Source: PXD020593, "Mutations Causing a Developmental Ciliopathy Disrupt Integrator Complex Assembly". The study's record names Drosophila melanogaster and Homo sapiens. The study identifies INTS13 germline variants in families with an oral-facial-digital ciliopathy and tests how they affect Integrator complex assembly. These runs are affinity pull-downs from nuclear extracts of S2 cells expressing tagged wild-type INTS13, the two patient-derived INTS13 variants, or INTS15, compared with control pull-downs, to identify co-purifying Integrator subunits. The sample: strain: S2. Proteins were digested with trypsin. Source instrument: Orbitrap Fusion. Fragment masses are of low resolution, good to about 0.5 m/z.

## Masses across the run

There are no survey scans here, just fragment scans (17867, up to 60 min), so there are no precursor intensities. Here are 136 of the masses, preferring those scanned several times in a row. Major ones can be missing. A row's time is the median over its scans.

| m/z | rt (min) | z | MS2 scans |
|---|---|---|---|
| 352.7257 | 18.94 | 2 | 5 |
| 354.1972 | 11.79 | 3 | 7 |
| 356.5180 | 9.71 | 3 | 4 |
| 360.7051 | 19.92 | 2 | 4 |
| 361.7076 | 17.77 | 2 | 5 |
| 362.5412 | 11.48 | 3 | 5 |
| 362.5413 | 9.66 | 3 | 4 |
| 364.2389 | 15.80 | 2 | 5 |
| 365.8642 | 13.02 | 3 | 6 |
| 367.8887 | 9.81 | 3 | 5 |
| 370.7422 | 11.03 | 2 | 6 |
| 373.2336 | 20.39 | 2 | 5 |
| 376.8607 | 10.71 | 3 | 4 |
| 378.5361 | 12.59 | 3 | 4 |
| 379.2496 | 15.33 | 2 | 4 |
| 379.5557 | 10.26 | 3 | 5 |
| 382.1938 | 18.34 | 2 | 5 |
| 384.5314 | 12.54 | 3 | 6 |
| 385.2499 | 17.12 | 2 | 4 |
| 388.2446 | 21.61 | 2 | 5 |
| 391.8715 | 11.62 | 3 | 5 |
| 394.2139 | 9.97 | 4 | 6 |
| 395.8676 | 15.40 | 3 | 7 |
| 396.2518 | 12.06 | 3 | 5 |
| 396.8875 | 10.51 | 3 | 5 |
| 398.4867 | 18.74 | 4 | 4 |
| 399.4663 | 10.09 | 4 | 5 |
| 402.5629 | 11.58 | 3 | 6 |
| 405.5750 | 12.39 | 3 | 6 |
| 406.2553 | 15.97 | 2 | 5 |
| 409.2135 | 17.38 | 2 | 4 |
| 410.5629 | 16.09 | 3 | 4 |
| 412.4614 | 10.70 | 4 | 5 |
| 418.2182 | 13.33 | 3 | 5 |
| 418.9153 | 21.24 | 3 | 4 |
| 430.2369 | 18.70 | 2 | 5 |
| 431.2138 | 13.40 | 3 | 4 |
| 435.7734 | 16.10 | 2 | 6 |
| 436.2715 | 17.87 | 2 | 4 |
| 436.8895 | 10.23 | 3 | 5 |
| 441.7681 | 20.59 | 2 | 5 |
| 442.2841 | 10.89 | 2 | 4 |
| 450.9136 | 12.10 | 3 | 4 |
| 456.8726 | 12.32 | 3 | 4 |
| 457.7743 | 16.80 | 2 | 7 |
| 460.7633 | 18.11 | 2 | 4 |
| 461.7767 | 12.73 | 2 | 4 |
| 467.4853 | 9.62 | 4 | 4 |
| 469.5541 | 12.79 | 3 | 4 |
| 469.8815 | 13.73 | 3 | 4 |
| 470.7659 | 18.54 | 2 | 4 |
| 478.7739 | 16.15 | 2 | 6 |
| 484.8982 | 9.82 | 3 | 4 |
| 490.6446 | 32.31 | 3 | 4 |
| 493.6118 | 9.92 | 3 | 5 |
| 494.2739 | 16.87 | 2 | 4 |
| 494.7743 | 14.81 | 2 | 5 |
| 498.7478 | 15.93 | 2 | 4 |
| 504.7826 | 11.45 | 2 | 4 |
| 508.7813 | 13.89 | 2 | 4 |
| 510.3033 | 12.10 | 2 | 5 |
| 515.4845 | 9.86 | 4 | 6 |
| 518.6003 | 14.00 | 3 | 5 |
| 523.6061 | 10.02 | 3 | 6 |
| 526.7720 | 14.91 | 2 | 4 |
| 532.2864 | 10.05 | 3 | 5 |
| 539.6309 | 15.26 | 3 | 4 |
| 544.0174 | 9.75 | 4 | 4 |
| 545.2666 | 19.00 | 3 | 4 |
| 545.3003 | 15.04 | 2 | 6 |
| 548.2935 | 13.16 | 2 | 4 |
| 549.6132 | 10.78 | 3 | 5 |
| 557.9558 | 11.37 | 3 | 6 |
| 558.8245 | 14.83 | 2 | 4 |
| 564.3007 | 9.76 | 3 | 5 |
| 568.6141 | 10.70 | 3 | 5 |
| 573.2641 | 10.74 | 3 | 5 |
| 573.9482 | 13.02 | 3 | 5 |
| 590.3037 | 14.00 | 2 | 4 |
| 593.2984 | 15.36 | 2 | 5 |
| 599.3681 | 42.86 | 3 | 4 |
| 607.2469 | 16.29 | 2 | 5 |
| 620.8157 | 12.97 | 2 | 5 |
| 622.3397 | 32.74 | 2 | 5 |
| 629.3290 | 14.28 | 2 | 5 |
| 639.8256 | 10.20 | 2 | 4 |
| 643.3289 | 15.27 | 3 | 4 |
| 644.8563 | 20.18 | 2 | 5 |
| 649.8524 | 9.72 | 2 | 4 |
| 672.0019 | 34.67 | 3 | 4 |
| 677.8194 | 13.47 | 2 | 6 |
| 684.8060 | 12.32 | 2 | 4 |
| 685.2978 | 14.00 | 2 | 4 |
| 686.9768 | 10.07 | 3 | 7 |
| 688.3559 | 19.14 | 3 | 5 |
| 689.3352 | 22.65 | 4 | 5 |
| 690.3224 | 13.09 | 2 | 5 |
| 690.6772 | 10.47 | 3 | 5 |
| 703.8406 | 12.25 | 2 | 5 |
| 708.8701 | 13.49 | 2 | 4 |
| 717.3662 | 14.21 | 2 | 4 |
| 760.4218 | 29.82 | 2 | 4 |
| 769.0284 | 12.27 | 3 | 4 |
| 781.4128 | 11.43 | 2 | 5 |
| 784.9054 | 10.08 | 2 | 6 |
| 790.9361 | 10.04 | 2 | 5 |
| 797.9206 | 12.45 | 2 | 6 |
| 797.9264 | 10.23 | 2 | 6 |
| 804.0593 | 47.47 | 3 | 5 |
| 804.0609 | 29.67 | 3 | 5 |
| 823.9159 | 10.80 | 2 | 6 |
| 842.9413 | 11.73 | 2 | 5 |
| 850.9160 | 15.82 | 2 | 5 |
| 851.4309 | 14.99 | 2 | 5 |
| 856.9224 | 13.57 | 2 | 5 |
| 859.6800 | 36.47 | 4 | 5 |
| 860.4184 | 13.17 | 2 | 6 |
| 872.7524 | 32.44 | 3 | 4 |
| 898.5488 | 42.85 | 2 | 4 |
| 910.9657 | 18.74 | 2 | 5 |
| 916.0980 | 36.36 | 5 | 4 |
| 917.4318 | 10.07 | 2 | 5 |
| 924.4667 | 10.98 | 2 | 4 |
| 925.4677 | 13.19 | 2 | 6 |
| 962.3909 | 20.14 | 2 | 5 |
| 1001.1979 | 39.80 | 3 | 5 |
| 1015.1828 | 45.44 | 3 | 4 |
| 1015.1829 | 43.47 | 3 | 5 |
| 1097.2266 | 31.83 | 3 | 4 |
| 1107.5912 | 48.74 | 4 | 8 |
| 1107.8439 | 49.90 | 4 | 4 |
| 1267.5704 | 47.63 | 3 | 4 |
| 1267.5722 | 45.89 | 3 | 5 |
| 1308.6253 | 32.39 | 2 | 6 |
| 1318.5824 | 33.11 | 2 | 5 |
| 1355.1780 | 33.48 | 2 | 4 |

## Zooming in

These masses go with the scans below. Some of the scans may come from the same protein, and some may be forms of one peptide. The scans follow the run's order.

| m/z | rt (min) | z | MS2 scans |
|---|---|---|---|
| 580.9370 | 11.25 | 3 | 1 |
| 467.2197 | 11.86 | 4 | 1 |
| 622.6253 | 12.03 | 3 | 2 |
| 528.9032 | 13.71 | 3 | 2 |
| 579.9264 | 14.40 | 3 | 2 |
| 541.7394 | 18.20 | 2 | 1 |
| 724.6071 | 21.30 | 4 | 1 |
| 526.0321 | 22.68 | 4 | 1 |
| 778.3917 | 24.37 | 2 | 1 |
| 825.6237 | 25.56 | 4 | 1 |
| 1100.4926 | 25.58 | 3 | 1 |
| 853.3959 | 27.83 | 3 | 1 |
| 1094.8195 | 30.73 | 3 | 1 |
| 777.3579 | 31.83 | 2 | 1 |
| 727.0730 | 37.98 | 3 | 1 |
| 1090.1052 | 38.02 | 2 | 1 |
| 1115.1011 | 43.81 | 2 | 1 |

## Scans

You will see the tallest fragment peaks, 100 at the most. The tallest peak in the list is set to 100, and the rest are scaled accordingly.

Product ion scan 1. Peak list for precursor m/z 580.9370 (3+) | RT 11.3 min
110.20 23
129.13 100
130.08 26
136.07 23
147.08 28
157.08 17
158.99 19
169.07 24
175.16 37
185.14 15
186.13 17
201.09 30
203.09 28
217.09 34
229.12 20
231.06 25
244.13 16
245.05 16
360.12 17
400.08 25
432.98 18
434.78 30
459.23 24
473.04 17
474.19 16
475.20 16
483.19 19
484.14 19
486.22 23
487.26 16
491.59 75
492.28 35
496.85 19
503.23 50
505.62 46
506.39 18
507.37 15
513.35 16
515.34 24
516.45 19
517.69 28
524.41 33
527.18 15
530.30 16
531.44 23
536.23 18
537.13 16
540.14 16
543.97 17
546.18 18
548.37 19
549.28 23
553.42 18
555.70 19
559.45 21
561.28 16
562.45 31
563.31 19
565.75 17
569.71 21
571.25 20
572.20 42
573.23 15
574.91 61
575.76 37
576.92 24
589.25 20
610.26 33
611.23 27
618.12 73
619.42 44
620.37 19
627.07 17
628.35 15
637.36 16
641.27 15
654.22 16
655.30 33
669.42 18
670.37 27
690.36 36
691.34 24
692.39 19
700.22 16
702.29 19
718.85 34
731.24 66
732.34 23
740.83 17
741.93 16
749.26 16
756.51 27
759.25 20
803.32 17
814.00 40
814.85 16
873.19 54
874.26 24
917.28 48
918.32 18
Call: RQQGC[Carbamidomethyl]EGGHLDAAWR, 0.99
From: RE01730p (Swim, Q7JWQ7)
Ions assigned: a1 at 129.13 | imm. W at 158.99 | y1 at 175.16 | y7++ at 434.78 | y9++ at 491.59 | y4 at 503.23 | b9++ at 505.62 | b10++ at 562.45 | parent-H2O+++ at 574.91 | y5 at 618.12 | b12++ at 655.30 | y6 at 731.24 | y6 isotope at 732.34 | b6 at 759.25 | b8 at 873.19 | b8 isotope at 874.26

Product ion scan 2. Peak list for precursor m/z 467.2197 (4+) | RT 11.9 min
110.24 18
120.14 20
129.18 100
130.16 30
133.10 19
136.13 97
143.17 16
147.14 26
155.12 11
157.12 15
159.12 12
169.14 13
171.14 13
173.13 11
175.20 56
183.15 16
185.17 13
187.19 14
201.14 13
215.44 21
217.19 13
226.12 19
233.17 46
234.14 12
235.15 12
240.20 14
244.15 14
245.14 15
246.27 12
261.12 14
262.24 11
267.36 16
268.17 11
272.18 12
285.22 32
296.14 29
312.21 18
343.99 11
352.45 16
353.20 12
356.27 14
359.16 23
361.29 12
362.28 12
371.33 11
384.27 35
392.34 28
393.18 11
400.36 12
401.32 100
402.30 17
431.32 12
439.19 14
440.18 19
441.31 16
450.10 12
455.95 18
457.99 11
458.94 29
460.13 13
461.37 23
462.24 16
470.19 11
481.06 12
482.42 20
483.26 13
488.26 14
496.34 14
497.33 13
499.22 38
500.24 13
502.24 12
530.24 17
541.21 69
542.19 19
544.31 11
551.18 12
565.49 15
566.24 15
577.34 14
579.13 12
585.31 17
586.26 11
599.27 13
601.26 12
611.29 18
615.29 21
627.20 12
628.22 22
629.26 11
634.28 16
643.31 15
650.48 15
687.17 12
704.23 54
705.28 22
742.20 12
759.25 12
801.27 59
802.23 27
Call: KGVVDENC[Carbamidomethyl]YPYTQHR, 0.99
From: RE01730p (Swim, Q7JWQ7)
Ions assigned: imm. Y at 136.13 | y1 at 175.20 | b3 at 285.22 | y2 at 312.21 | b4 at 384.27 | y6++ at 401.32 | y3 at 440.18 | b5 at 499.22 | b5 isotope at 500.24 | y4 at 541.21 | y4 isotope at 542.19 | b6 at 628.22 | b6 isotope at 629.26 | y5 at 704.23 | y5 isotope at 705.28 | b7 or y11++ at 742.20 | y6 at 801.27 | y6 isotope at 802.23

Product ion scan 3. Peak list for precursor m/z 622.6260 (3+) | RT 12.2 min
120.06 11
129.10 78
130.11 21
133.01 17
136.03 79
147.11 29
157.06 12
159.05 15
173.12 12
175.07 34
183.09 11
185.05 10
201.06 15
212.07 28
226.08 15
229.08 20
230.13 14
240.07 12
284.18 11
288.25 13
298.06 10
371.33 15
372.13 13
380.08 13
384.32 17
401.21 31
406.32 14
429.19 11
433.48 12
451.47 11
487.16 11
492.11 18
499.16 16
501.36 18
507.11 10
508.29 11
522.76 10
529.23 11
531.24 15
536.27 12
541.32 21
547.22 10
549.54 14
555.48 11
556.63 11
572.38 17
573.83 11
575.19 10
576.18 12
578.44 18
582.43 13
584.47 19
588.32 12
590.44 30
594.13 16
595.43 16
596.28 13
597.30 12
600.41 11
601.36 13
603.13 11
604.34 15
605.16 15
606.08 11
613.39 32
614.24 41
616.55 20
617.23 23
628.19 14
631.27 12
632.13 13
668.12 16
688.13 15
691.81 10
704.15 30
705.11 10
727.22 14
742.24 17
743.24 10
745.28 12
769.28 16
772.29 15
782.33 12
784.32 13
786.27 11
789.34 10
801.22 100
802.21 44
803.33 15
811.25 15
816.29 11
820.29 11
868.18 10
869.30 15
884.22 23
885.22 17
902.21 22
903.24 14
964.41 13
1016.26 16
The same neutral mass as scan 2, in a different charge state and at about the same time. Recurring here: that scan's b5, b6, y1, y4, y5, y6 and y6++.
Call: KGVVDENC[Carbamidomethyl]YPYTQHR, 0.99
From: RE01730p (Swim, Q7JWQ7)
Ions assigned: imm. Y at 136.03 | y1 at 175.07 | y6++ at 401.21 | b5 at 499.16 | y4 at 541.32 | b6 at 628.19 | y5 at 704.15 | y5 isotope at 705.11 | b7 at 742.24 | b7 isotope at 743.24 | y6 at 801.22 | y6 isotope at 802.21 | y14++ at 869.30 | b8 at 902.21 | b8 isotope at 903.24 | y7 at 964.41

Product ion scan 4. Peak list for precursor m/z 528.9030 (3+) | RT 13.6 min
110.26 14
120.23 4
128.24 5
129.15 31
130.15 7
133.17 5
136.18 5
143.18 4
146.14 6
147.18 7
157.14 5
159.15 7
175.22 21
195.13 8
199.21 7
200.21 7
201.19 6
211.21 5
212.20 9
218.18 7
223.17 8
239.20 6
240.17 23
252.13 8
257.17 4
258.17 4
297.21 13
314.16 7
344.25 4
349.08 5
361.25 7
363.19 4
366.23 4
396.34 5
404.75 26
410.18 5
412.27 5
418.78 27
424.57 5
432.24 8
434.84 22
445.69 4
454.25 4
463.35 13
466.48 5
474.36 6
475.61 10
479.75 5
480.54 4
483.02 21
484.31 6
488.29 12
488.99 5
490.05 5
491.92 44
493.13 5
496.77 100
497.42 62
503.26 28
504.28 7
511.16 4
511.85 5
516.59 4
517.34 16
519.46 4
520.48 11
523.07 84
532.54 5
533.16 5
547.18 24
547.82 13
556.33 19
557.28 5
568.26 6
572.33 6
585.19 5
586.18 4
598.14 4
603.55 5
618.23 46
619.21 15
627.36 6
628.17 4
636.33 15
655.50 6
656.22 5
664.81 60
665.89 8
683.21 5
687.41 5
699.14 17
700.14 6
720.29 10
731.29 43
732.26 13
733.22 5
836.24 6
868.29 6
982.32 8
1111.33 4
Relative to scan 1, this peptide measures about 156.10 Da lighter. The peaks in common include scan 1's y1, y4, y5, y6, y7++ and y9++.
Call: QQGC[Carbamidomethyl]EGGHLDAAWR, 0.99
From: RE01730p (Swim, Q7JWQ7)
Ions assigned: imm. H at 110.26 | b2++ at 129.15 | imm. W at 159.15 | y1 at 175.22 | b2-NH3 at 240.17 | b2 at 257.17 | b3-NH3 at 297.21 | b3 at 314.16 | y2 at 361.25 | b8-H2O++ or y11-H2O+++ at 418.78 | y3 at 432.24 | y7++ at 434.84 | y8++ at 463.35 | y9++ at 491.92 | y4 at 503.26 | y4 isotope at 504.28 | parent-H2O+++ at 523.07 | y10++ at 556.33 | b5-H2O at 585.19 | y5 at 618.23 | y5 isotope at 619.21 | y11++ at 636.33 | y12++ at 664.81 | b7-H2O at 699.14 | b7-H2O isotope at 700.14 | y13-NH3++ or y13-H2O++ at 720.29 | y6 at 731.29 | y6 isotope at 732.26 | y7 at 868.29 | y9 at 982.32

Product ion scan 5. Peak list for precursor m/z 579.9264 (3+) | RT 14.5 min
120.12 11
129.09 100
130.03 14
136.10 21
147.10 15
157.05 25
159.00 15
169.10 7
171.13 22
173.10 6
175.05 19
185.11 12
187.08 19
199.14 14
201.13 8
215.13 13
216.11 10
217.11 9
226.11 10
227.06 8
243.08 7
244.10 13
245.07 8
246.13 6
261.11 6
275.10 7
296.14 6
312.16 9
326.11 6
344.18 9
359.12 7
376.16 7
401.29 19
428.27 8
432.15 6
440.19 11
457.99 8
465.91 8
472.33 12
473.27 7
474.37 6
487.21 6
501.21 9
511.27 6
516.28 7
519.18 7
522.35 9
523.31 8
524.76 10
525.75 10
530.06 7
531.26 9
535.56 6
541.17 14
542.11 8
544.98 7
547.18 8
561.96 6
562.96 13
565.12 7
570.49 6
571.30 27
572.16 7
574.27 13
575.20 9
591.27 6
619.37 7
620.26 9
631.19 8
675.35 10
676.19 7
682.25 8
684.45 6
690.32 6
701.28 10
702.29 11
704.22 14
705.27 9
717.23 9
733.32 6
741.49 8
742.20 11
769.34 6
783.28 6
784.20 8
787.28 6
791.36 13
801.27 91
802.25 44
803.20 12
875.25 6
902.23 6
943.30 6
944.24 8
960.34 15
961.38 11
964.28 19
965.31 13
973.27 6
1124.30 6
Compared with scan 2, this peptide measures about 128.09 Da lighter. The peaks in common include scan 2's y1, y2, y3, y4, y5, y6 and y6++.
Call: GVVDENC[Carbamidomethyl]YPYTQHR, 0.99
From: RE01730p (Swim, Q7JWQ7)
Ions assigned: a2 at 129.09 | imm. Y at 136.10 | b2 or y1-H2O at 157.05 | y1 at 175.05 | y2 at 312.16 | y6++ at 401.29 | y3 at 440.19 | y4 at 541.17 | y8++ at 562.96 | y10-H2O++ at 675.35 | y5 at 704.22 | y11++ at 742.20 | y6-H2O at 783.28 | y12++ at 791.36 | y6 at 801.27 | y6 isotope at 802.25 | y7 at 964.28 | y7 isotope at 965.31 | y8 at 1124.30

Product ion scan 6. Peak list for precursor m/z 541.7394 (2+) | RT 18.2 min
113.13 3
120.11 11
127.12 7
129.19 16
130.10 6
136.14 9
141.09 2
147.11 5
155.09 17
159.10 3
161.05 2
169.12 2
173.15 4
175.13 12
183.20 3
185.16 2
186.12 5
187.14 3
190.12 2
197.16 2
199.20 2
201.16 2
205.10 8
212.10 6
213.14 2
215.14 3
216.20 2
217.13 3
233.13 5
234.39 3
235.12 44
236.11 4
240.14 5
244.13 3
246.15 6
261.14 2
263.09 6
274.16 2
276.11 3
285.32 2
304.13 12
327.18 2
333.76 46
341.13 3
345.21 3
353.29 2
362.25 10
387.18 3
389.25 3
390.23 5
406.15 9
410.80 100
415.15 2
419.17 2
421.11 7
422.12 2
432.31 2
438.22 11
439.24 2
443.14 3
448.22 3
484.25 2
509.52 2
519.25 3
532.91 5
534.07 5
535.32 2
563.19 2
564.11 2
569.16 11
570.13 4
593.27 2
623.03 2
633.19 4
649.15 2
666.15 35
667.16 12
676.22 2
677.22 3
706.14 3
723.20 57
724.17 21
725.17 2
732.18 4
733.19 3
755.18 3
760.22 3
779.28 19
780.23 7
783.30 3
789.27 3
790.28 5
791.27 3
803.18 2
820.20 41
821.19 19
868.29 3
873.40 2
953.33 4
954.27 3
Call: DFPGPYC[Carbamidomethyl]AR, 0.99
From: RE01730p (Swim, Q7JWQ7)
Ions assigned: imm. F at 120.11 | imm. Y at 136.14 | y1 at 175.13 | a2 at 235.12 | y2 at 246.15 | b2 at 263.09 | y5++ at 333.76 | y6++ at 362.25 | y3 at 406.15 | y7++ at 410.80 | y4 at 569.16 | y4 isotope at 570.13 | y5 at 666.15 | y5 isotope at 667.16 | b6 at 677.22 | y6 at 723.20 | y6 isotope at 724.17 | y7 at 820.20 | y7 isotope at 821.19

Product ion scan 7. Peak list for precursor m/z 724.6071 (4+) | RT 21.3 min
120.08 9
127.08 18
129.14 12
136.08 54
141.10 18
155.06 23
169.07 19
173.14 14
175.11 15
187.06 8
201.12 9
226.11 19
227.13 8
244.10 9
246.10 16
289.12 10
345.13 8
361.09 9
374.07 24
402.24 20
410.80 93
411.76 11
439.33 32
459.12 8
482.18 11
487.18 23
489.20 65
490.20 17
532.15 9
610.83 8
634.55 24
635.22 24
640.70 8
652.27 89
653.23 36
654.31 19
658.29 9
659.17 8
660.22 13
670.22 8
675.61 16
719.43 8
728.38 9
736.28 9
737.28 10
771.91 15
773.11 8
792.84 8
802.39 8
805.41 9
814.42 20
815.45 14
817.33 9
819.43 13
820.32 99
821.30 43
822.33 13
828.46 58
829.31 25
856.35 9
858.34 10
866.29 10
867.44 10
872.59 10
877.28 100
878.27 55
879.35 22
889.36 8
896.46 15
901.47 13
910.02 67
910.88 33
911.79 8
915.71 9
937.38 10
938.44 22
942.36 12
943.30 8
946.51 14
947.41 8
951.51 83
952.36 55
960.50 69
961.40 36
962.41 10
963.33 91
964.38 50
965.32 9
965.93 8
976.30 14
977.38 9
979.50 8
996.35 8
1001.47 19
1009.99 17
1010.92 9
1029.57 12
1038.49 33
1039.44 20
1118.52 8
Call: AN[Deamidated]GC[Carbamidomethyl]QKPVNVDRDSLYTVGPAYSLNR, 0.95
From: RE01730p (Swim, Q7JWQ7)
Ions assigned: imm. Y at 136.08 | b2-H2O at 169.07 | y1 at 175.11 | b2 at 187.06 | b3 at 244.10 | y2 at 289.12 | y3 at 402.24 | y7++ at 410.80 | y8++ at 439.33 | y4 at 489.20 | y4 isotope at 490.20 | b5 at 532.15 | y5 at 652.27 | y5 isotope at 653.23 | b6 at 660.22 | b13++ at 728.38 | b14++ at 771.91 | y7-H2O at 802.39 | y7 at 820.32 | y7 isotope at 821.30 | b15++ at 828.46 | b8 or y15++ at 856.35 | y8 at 877.28 | y8 isotope at 878.27 | b16++ at 910.02 | y25+++ or a9 at 942.36 | b17-H2O++ at 951.51 | b17++ at 960.50 | y17++ at 963.33 | y9 at 976.30 | y9 isotope at 977.38 | b18++ at 1009.99 | b19++ at 1038.49 | y20++ at 1118.52

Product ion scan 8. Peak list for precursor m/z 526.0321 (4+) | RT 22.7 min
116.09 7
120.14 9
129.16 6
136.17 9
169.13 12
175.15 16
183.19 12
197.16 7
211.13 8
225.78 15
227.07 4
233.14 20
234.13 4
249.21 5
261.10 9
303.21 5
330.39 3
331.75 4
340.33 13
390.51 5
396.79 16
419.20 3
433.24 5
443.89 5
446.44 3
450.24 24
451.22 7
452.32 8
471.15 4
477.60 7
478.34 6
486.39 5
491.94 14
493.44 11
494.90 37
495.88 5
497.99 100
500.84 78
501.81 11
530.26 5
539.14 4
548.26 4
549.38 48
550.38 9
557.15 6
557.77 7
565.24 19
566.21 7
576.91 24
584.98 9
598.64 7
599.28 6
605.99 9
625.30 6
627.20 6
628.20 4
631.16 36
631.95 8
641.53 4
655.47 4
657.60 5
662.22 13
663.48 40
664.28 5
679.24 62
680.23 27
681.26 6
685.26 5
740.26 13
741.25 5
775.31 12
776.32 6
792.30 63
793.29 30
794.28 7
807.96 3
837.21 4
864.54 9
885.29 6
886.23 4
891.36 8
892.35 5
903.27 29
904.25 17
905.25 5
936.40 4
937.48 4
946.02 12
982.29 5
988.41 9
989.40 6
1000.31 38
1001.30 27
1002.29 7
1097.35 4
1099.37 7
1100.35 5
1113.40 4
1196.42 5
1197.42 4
Call: LPYIRPEEDPVLNDFKR, 0.99
From: Probable rRNA-processing protein EBP2 homolog (CG1542, Q9V9Z9)
Ions assigned: imm. F at 120.14 | y1 at 175.15 | b2 at 211.13 | y3++ at 225.78 | y2 at 303.21 | y5++ at 340.33 | y6++ at 396.79 | y3 at 450.24 | y3 isotope at 451.22 | y8++ at 494.90 | y4 at 565.24 | y4 isotope at 566.21 | y14+++ at 576.91 | b10++ at 605.99 | y15+++ at 631.16 | y5-NH3 at 662.22 | y16+++ at 663.48 | y5 at 679.24 | y5 isotope at 680.23 | b6 at 740.26 | b6 isotope at 741.25 | y6-NH3 at 775.31 | y6-NH3 isotope at 776.32 | y6 at 792.30 | y6 isotope at 793.29 | y13++ at 807.96 | y14++ at 864.54 | y7 at 891.36 | y7 isotope at 892.35 | y15++ at 946.02 | y8 at 988.41 | y8 isotope at 989.40 | b9 at 1113.40

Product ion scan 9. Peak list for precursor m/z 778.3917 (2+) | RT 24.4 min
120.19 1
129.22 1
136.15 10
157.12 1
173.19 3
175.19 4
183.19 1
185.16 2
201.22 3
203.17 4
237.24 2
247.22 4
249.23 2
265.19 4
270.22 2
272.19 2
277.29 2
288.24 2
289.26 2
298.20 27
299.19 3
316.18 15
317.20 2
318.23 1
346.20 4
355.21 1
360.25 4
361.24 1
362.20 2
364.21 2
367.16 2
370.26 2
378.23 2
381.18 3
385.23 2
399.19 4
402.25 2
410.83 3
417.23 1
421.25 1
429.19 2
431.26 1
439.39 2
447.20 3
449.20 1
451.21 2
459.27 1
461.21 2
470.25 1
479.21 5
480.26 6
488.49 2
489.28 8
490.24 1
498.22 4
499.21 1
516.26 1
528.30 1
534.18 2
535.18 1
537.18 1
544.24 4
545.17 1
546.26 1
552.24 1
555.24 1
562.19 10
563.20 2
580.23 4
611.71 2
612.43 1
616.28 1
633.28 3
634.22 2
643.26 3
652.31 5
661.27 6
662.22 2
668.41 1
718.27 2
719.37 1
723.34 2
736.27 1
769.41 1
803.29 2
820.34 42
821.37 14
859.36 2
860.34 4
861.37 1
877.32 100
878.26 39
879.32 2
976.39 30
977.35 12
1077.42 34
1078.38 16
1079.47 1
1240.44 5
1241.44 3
Compared with scan 7, the neutral mass is about 1339.63 Da lighter. The peaks in common include scan 7's y3, y4, y5, y7, y7++, y8, y8++ and y9.
Call: DSLYTVGPAYSLNR, 0.99
From: RE01730p (Swim, Q7JWQ7)
Ions assigned: imm. Y at 136.15 | b2 at 203.17 | a3 at 288.24 | y2 at 289.26 | b3-H2O at 298.20 | b3 at 316.18 | y3 at 402.25 | y7++ at 410.83 | y8++ at 439.39 | b4 at 479.21 | y4 at 489.28 | y4 isotope at 490.24 | b5-H2O at 562.19 | b5-H2O isotope at 563.20 | b5 at 580.23 | y5 at 652.31 | b6-H2O at 661.27 | b6-H2O isotope at 662.22 | b7-H2O at 718.27 | b7-H2O isotope at 719.37 | y7 at 820.34 | y7 isotope at 821.37 | y8-H2O at 859.36 | y8-NH3 at 860.34 | y8-NH3 isotope at 861.37 | y8 at 877.32 | y8 isotope at 878.26 | y9 at 976.39 | y9 isotope at 977.35 | y10 at 1077.42 | y10 isotope at 1078.38

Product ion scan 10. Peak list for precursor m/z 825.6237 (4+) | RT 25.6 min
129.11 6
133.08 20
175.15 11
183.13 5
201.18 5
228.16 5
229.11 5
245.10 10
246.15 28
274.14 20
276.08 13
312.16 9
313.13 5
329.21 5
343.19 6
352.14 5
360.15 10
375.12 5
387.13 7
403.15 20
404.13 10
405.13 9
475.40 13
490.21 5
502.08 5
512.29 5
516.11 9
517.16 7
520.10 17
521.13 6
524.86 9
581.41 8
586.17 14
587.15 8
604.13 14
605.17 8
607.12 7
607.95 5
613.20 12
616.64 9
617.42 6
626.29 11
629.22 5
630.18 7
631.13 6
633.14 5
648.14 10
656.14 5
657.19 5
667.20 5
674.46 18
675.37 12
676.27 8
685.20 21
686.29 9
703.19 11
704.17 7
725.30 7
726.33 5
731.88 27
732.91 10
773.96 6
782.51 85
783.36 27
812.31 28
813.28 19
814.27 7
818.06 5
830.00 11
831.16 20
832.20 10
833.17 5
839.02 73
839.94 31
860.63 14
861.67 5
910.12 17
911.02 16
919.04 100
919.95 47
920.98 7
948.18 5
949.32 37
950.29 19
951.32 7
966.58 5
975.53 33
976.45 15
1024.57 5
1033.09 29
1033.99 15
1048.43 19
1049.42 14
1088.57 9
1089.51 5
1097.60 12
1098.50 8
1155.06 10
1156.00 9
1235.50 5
Call: C[Carbamidomethyl]LEGGSVQC[Carbamidomethyl]DEDLC[Carbamidomethyl]LTDDAIVHSVNSIHR, 0.99
From: RE01730p (Swim, Q7JWQ7)
Ions assigned: a1 at 133.08 | y1 at 175.15 | a2 at 246.15 | b2 at 274.14 | y2 at 312.16 | a3 at 375.12 | b3 at 403.15 | y8++ at 475.40 | y4 at 512.29 | y9++ at 524.86 | y10++ at 581.41 | b6-H2O at 586.17 | b6 at 604.13 | y16+++ at 613.20 | y5 at 626.29 | y12++ at 674.46 | b7-H2O at 685.20 | b7-H2O isotope at 686.29 | b7 at 703.19 | y6 at 725.30 | y13++ or y19+++ at 731.88 | y14++ at 782.51 | y7 or b14++ at 812.31 | b8 at 831.16 | b8 isotope at 832.20 | y15++ at 839.02 | y16++ at 919.04 | y8 at 949.32 | y8 isotope at 950.29 | y17++ at 975.53 | y18++ at 1033.09 | y9 at 1048.43 | y9 isotope at 1049.42 | y19++ at 1097.60 | y20++ at 1155.06

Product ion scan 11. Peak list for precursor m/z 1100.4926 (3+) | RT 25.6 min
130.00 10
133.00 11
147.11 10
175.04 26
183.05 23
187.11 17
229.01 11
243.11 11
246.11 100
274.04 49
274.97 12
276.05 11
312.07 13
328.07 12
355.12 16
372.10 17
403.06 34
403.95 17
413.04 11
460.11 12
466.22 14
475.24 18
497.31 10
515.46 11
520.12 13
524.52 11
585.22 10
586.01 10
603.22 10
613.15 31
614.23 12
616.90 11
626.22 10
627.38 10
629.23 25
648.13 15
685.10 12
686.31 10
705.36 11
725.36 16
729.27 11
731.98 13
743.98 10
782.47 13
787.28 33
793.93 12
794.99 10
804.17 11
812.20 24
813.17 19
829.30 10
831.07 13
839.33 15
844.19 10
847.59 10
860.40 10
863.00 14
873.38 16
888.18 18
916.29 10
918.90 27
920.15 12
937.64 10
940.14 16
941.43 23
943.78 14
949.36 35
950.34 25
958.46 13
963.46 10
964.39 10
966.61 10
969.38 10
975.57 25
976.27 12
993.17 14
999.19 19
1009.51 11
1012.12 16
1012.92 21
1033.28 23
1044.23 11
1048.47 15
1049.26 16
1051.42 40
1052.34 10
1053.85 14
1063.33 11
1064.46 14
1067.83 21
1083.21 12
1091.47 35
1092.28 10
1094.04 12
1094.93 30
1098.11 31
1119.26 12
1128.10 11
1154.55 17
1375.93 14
Same neutral mass as scan 10, in a different charge state and at about the same time. The peaks in common include scan 10's y6, y8, y9, y14++, y15++, y16++, y16+++ and y17++.
Call: C[Carbamidomethyl]LEGGSVQC[Carbamidomethyl]DEDLC[Carbamidomethyl]LTDDAIVHSVNSIHR, 0.99
From: RE01730p (Swim, Q7JWQ7)
Ions assigned: a1 at 133.00 | y1 at 175.04 | a2 at 246.11 | b2 at 274.04 | y2 at 312.07 | b3 at 403.06 | b4 at 460.11 | y16+++ at 613.15 | y11++ at 616.90 | y5 at 626.22 | y6 at 725.36 | y13++ or y19+++ at 731.98 | y14++ at 782.47 | b14++ or y7 at 812.20 | y15++ at 839.33 | y16++ at 918.90 | y8 at 949.36 | y8 isotope at 950.34 | y17++ at 975.57 | y9 at 1048.47

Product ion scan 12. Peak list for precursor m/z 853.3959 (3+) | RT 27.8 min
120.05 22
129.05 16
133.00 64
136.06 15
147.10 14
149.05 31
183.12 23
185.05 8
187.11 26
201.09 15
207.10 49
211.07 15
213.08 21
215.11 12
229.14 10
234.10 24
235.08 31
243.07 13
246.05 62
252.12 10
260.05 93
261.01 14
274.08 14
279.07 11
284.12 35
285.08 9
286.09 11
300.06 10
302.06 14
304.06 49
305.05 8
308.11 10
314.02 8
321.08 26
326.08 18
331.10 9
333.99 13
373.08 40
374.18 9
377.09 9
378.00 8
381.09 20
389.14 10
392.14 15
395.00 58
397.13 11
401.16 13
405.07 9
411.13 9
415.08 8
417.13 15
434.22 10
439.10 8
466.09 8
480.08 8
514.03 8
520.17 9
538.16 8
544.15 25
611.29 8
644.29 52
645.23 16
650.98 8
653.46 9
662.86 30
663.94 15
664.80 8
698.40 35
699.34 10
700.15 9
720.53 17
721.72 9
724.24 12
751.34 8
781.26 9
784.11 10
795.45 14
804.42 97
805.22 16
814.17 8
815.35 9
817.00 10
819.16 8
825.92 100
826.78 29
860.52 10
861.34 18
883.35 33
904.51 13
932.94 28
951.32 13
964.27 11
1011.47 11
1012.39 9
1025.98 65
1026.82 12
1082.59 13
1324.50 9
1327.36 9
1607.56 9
Call: SFC[Carbamidomethyl]IGEVDPIISC[Carbamidomethyl]EHNGVYFSK, 0.99
From: RE01730p (Swim, Q7JWQ7)
Ions assigned: imm. F at 120.05 | y1-H2O at 129.05 | imm. Y at 136.06 | y1 at 147.10 | a2 at 207.10 | y2 at 234.10 | b2 at 235.08 | b3-H2O at 377.09 | y3 at 381.09 | b3 at 395.00 | a4 at 480.08 | y4 at 544.15 | b12-H2O++ at 650.98 | b14-H2O++ at 795.45 | b14++ at 804.42 | y7 at 814.17 | y14++ at 825.92 | y15++ at 883.35 | y16++ at 932.94 | y8 at 951.32 | y18++ at 1025.98 | y19++ at 1082.59 | y11 at 1327.36 | b14 at 1607.56

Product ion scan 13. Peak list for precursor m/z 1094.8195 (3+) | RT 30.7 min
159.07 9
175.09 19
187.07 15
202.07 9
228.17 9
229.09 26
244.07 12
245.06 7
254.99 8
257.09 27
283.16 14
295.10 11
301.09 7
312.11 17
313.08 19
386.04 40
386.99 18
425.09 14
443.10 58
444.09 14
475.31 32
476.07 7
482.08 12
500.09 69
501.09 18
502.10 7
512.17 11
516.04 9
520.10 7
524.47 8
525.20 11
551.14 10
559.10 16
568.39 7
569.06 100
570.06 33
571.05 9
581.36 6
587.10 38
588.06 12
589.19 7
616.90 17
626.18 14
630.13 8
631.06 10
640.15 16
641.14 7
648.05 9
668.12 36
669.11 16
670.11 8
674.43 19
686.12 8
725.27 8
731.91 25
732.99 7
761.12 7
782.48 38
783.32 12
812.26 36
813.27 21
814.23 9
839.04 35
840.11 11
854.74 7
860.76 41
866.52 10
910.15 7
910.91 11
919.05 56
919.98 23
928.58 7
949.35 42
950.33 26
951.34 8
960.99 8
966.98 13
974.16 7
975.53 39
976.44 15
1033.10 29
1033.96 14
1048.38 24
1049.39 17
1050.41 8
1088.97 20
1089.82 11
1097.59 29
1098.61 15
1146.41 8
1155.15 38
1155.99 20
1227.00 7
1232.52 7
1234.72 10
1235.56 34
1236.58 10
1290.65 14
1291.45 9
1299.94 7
Compared with scan 11, the neutral mass is about 17.02 Da lighter. Shared peaks include scan 11's y6, y8, y9, y11++, y14++, y15++, y16++ and y17++. Shifted by that mass: that scan's b2 to 257.09, b3 to 386.04, b4 to 443.10.
Call: C[Pyro-carbamidomethyl]LEGGSVQC[Carbamidomethyl]DEDLC[Carbamidomethyl]LTDDAIVHSVNSIHR, 0.75
From: RE01730p (Swim, Q7JWQ7), if the peptide is right
Ions assigned: y1 at 175.09 | a2 at 229.09 | b2 at 257.09 | y2-NH3 at 295.10 | y2 at 312.11 | b3 at 386.04 | y3 or b4-H2O at 425.09 | b4 at 443.10 | b4 isotope at 444.09 | y8++ at 475.31 | b5-H2O at 482.08 | b5 at 500.09 | b5 isotope at 501.09 | y4 at 512.17 | a6 at 559.10 | b6-H2O at 569.06 | b6-H2O isotope at 570.06 | y10++ at 581.36 | b6 at 587.10 | b6 isotope at 588.06 | y11++ at 616.90 | y5 at 626.18 | b7-H2O at 668.12 | b7-H2O isotope at 669.11 | y12++ at 674.43 | b7 at 686.12 | y6 at 725.27 | y13++ or y19+++ at 731.91 | y14++ at 782.48 | y7 at 812.26 | y7 isotope at 813.27 | y15++ at 839.04 | b15++ at 860.76 | b16++ at 910.91 | y16++ at 919.05 | y24+++ at 928.58 | y8 at 949.35 | y8 isotope at 950.33 | b9 at 974.16 | y17++ at 975.53 | y18++ at 1033.10 | y9 at 1048.38 | y9 isotope at 1049.39 | y19++ at 1097.59 | y20++ at 1155.15 | y11 at 1232.52 | y21++ at 1235.56

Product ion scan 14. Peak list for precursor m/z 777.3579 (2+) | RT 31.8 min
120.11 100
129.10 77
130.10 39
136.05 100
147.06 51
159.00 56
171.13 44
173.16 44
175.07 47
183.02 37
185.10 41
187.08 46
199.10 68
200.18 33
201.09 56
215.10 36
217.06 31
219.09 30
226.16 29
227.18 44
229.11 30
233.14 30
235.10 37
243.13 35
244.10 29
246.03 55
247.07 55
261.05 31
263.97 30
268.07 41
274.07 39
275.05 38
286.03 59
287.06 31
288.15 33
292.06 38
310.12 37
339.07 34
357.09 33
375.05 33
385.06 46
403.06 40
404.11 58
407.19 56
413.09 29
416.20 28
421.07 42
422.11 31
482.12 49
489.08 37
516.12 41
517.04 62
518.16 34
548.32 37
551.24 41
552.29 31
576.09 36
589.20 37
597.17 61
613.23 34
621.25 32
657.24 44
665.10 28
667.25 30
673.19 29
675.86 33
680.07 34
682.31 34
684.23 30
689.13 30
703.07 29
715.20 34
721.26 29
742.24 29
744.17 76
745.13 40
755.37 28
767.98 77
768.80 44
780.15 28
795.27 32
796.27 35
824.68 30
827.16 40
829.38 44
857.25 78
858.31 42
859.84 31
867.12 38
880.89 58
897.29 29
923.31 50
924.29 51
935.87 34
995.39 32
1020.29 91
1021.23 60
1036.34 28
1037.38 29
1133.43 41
Call: QYEIYLFDFC[Carbamidomethyl]R, 0.99
From: Cyclin-H (CycH-RA, C6SV35)
Ions assigned: imm. F at 120.11 | imm. Y at 136.05 | y1 at 175.07 | a2 at 263.97 | b2 at 292.06 | b3-H2O at 403.06 | b3 at 421.07 | y3 at 482.12 | b4-H2O at 516.12 | y4 at 597.17 | y5 at 744.17 | y5 isotope at 745.13 | y6 at 857.25 | y6 isotope at 858.31 | y7 at 1020.29 | y7 isotope at 1021.23 | y8 at 1133.43

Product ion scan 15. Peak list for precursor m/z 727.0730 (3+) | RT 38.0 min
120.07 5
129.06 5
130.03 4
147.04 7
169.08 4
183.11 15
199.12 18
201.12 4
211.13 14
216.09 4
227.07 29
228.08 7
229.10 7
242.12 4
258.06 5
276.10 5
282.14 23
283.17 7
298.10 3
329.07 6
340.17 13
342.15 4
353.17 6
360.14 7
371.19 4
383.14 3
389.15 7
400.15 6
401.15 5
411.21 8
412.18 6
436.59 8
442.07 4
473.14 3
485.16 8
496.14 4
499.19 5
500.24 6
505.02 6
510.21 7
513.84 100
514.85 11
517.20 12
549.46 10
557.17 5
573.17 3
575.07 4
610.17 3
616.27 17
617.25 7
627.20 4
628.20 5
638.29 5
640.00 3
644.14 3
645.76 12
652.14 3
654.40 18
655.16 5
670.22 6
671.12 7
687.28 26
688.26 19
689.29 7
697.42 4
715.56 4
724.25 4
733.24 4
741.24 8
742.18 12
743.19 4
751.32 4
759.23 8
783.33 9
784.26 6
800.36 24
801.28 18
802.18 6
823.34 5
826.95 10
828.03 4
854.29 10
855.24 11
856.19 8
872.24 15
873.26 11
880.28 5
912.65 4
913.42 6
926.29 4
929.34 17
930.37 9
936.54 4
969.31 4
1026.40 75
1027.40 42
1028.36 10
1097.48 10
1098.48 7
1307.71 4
Call: LDMINTLAPLAPELAVQLEK, 0.99
From: Probable rRNA-processing protein EBP2 homolog (CG1542, Q9V9Z9)
Ions assigned: y1 at 147.04 | y2-H2O at 258.06 | y2 at 276.10 | b3 at 360.14 | y3 at 389.15 | b8++ at 436.59 | b4 at 473.14 | y4-H2O at 499.19 | y9++ at 513.84 | y4 at 517.20 | y10++ at 549.46 | y5 at 616.27 | y5 isotope at 617.25 | y12-NH3++ or y12-H2O++ at 645.76 | y12++ at 654.40 | y6 at 687.28 | b7-H2O or y7-NH3 at 783.33 | y7 at 800.36 | b8-H2O or y16++ at 854.29 | b8-NH3 at 855.24 | b8 at 872.24 | b8 isotope at 873.26 | y8 at 929.34 | y8 isotope at 930.37 | b9 at 969.31 | y9 at 1026.40 | y9 isotope at 1027.40 | y10 at 1097.48 | y10 isotope at 1098.48 | y12 at 1307.71

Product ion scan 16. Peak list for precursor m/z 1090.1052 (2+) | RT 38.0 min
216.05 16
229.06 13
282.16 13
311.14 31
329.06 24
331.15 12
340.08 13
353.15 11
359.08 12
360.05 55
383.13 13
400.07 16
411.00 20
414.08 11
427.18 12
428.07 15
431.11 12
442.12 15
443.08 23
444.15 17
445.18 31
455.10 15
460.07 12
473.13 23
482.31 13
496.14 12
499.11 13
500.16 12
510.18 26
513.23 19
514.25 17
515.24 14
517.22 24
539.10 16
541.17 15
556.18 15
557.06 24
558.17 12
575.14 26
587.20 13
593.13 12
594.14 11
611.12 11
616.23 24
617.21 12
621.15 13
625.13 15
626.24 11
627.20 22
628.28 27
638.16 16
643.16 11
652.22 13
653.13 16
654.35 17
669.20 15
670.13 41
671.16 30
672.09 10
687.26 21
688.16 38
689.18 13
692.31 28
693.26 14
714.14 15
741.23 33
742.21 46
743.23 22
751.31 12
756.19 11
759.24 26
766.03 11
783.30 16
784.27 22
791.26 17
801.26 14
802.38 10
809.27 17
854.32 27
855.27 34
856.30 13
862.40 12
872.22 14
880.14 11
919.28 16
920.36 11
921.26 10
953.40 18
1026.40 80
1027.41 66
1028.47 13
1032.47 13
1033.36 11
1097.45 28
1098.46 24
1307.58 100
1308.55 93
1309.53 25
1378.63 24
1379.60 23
Same neutral mass as scan 15, in a different charge state and at about the same time. Recurring here: scan 15's b8, y4, y5, y6, y9, y10, y12 and y12++.
Call: LDMINTLAPLAPELAVQLEK, 0.99
From: Probable rRNA-processing protein EBP2 homolog (CG1542, Q9V9Z9)
Ions assigned: b2 at 229.06 | b3 at 360.05 | a4 at 445.18 | b4-H2O at 455.10 | b4 at 473.13 | y4-H2O at 499.11 | y4 at 517.22 | b5 at 587.20 | y5 at 616.23 | y5 isotope at 617.21 | y12++ at 654.35 | y6-H2O at 669.20 | b6-H2O at 670.13 | y6 at 687.26 | b6 at 688.16 | b6 isotope at 689.18 | b7-H2O or y7-NH3 at 783.30 | b7-NH3 at 784.27 | b7 at 801.26 | b8-H2O at 854.32 | b8-NH3 at 855.27 | b8-NH3 isotope at 856.30 | b8 at 872.22 | y9 at 1026.40 | y9 isotope at 1027.41 | y10 at 1097.45 | y10 isotope at 1098.46 | y12 at 1307.58 | y12 isotope at 1308.55 | y13 at 1378.63

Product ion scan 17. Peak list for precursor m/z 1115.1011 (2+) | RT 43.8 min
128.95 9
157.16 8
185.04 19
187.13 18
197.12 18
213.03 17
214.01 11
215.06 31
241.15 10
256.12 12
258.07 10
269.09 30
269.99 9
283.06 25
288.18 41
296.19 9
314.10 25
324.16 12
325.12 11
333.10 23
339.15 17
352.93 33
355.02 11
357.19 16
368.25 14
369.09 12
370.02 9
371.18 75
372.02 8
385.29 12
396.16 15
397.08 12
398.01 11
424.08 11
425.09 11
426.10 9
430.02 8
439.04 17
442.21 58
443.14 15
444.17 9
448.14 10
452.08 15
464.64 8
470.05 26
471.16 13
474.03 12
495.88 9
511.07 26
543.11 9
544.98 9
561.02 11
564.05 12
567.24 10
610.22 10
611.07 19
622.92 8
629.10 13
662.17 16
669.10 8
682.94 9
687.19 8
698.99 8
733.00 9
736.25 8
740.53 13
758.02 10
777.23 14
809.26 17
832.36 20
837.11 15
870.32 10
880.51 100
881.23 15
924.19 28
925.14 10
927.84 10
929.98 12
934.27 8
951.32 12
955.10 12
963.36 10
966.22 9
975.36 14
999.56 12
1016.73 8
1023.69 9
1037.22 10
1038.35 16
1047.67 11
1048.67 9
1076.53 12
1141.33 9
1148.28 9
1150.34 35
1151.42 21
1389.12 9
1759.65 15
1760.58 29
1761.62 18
Call: TLVGVPGQLDVLLDFMQDLR, 0.99
From: Integrator complex subunit 7 (defl, Q9VT41)
Ions assigned: a2 at 187.13 | b2-H2O at 197.12 | b2 at 215.06 | y2 at 288.18 | b3-H2O at 296.19 | b3 at 314.10 | b4-H2O at 352.93 | b4 at 371.18 | b4 isotope at 372.02 | a5 at 442.21 | b5-H2O at 452.08 | b5 at 470.05 | b6 at 567.24 | y5 at 662.17 | y11++ at 682.94 | y6 at 809.26 | y15++ at 880.51 | y7 at 924.19 | y7 isotope at 925.14 | y16++ at 929.98 | b10-NH3 at 963.36 | y8 at 1037.22 | y9 at 1150.34 | y9 isotope at 1151.42 | y15 at 1759.65

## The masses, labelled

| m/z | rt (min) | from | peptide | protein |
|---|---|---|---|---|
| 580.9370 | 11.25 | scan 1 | RQQGC[Carbamidomethyl]EGGHLDAAWR | Swim |
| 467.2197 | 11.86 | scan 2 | KGVVDENC[Carbamidomethyl]YPYTQHR | Swim |
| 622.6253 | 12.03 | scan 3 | KGVVDENC[Carbamidomethyl]YPYTQHR | Swim |
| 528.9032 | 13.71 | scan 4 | QQGC[Carbamidomethyl]EGGHLDAAWR | Swim |
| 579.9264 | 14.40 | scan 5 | GVVDENC[Carbamidomethyl]YPYTQHR | Swim |
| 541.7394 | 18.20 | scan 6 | DFPGPYC[Carbamidomethyl]AR | Swim |
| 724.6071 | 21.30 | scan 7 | AN[Deamidated]GC[Carbamidomethyl]QKPVNVDRDSLYTVGPAYSLNR | Swim |
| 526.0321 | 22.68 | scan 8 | LPYIRPEEDPVLNDFKR | CG1542 |
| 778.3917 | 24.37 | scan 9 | DSLYTVGPAYSLNR | Swim |
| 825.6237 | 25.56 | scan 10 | C[Carbamidomethyl]LEGGSVQC[Carbamidomethyl]DEDLC[Carbamidomethyl]LTDDAIVHSVNSIHR | Swim |
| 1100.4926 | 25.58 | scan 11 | C[Carbamidomethyl]LEGGSVQC[Carbamidomethyl]DEDLC[Carbamidomethyl]LTDDAIVHSVNSIHR | Swim |
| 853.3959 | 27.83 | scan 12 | SFC[Carbamidomethyl]IGEVDPIISC[Carbamidomethyl]EHNGVYFSK | Swim |
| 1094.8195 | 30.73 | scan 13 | C[Pyro-carbamidomethyl]LEGGSVQC[Carbamidomethyl]DEDLC[Carbamidomethyl]LTDDAIVHSVNSIHR (uncertain) | Swim, if the peptide is right |
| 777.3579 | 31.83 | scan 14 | QYEIYLFDFC[Carbamidomethyl]R | CycH-RA |
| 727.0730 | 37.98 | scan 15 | LDMINTLAPLAPELAVQLEK | CG1542 |
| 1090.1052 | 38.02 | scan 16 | LDMINTLAPLAPELAVQLEK | CG1542 |
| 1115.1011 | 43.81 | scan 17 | TLVGVPGQLDVLLDFMQDLR | defl |

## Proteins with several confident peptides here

- Scans 1, 2, 3, 4, 5, 6, 7, 9, 10, 11 and 12: 9 peptides of RE01730p (Swim, Q7JWQ7). These scans cover residues 30-38, 79-100, 113-141, 249-263, 268-282 and 296-321 of its 431 residues. Scan 13 may belong here too.
- Scans 8, 15 and 16: 2 peptides of Probable rRNA-processing protein EBP2 homolog (CG1542, Q9V9Z9). These scans cover residues 70-89 and 104-120 of its 307 residues.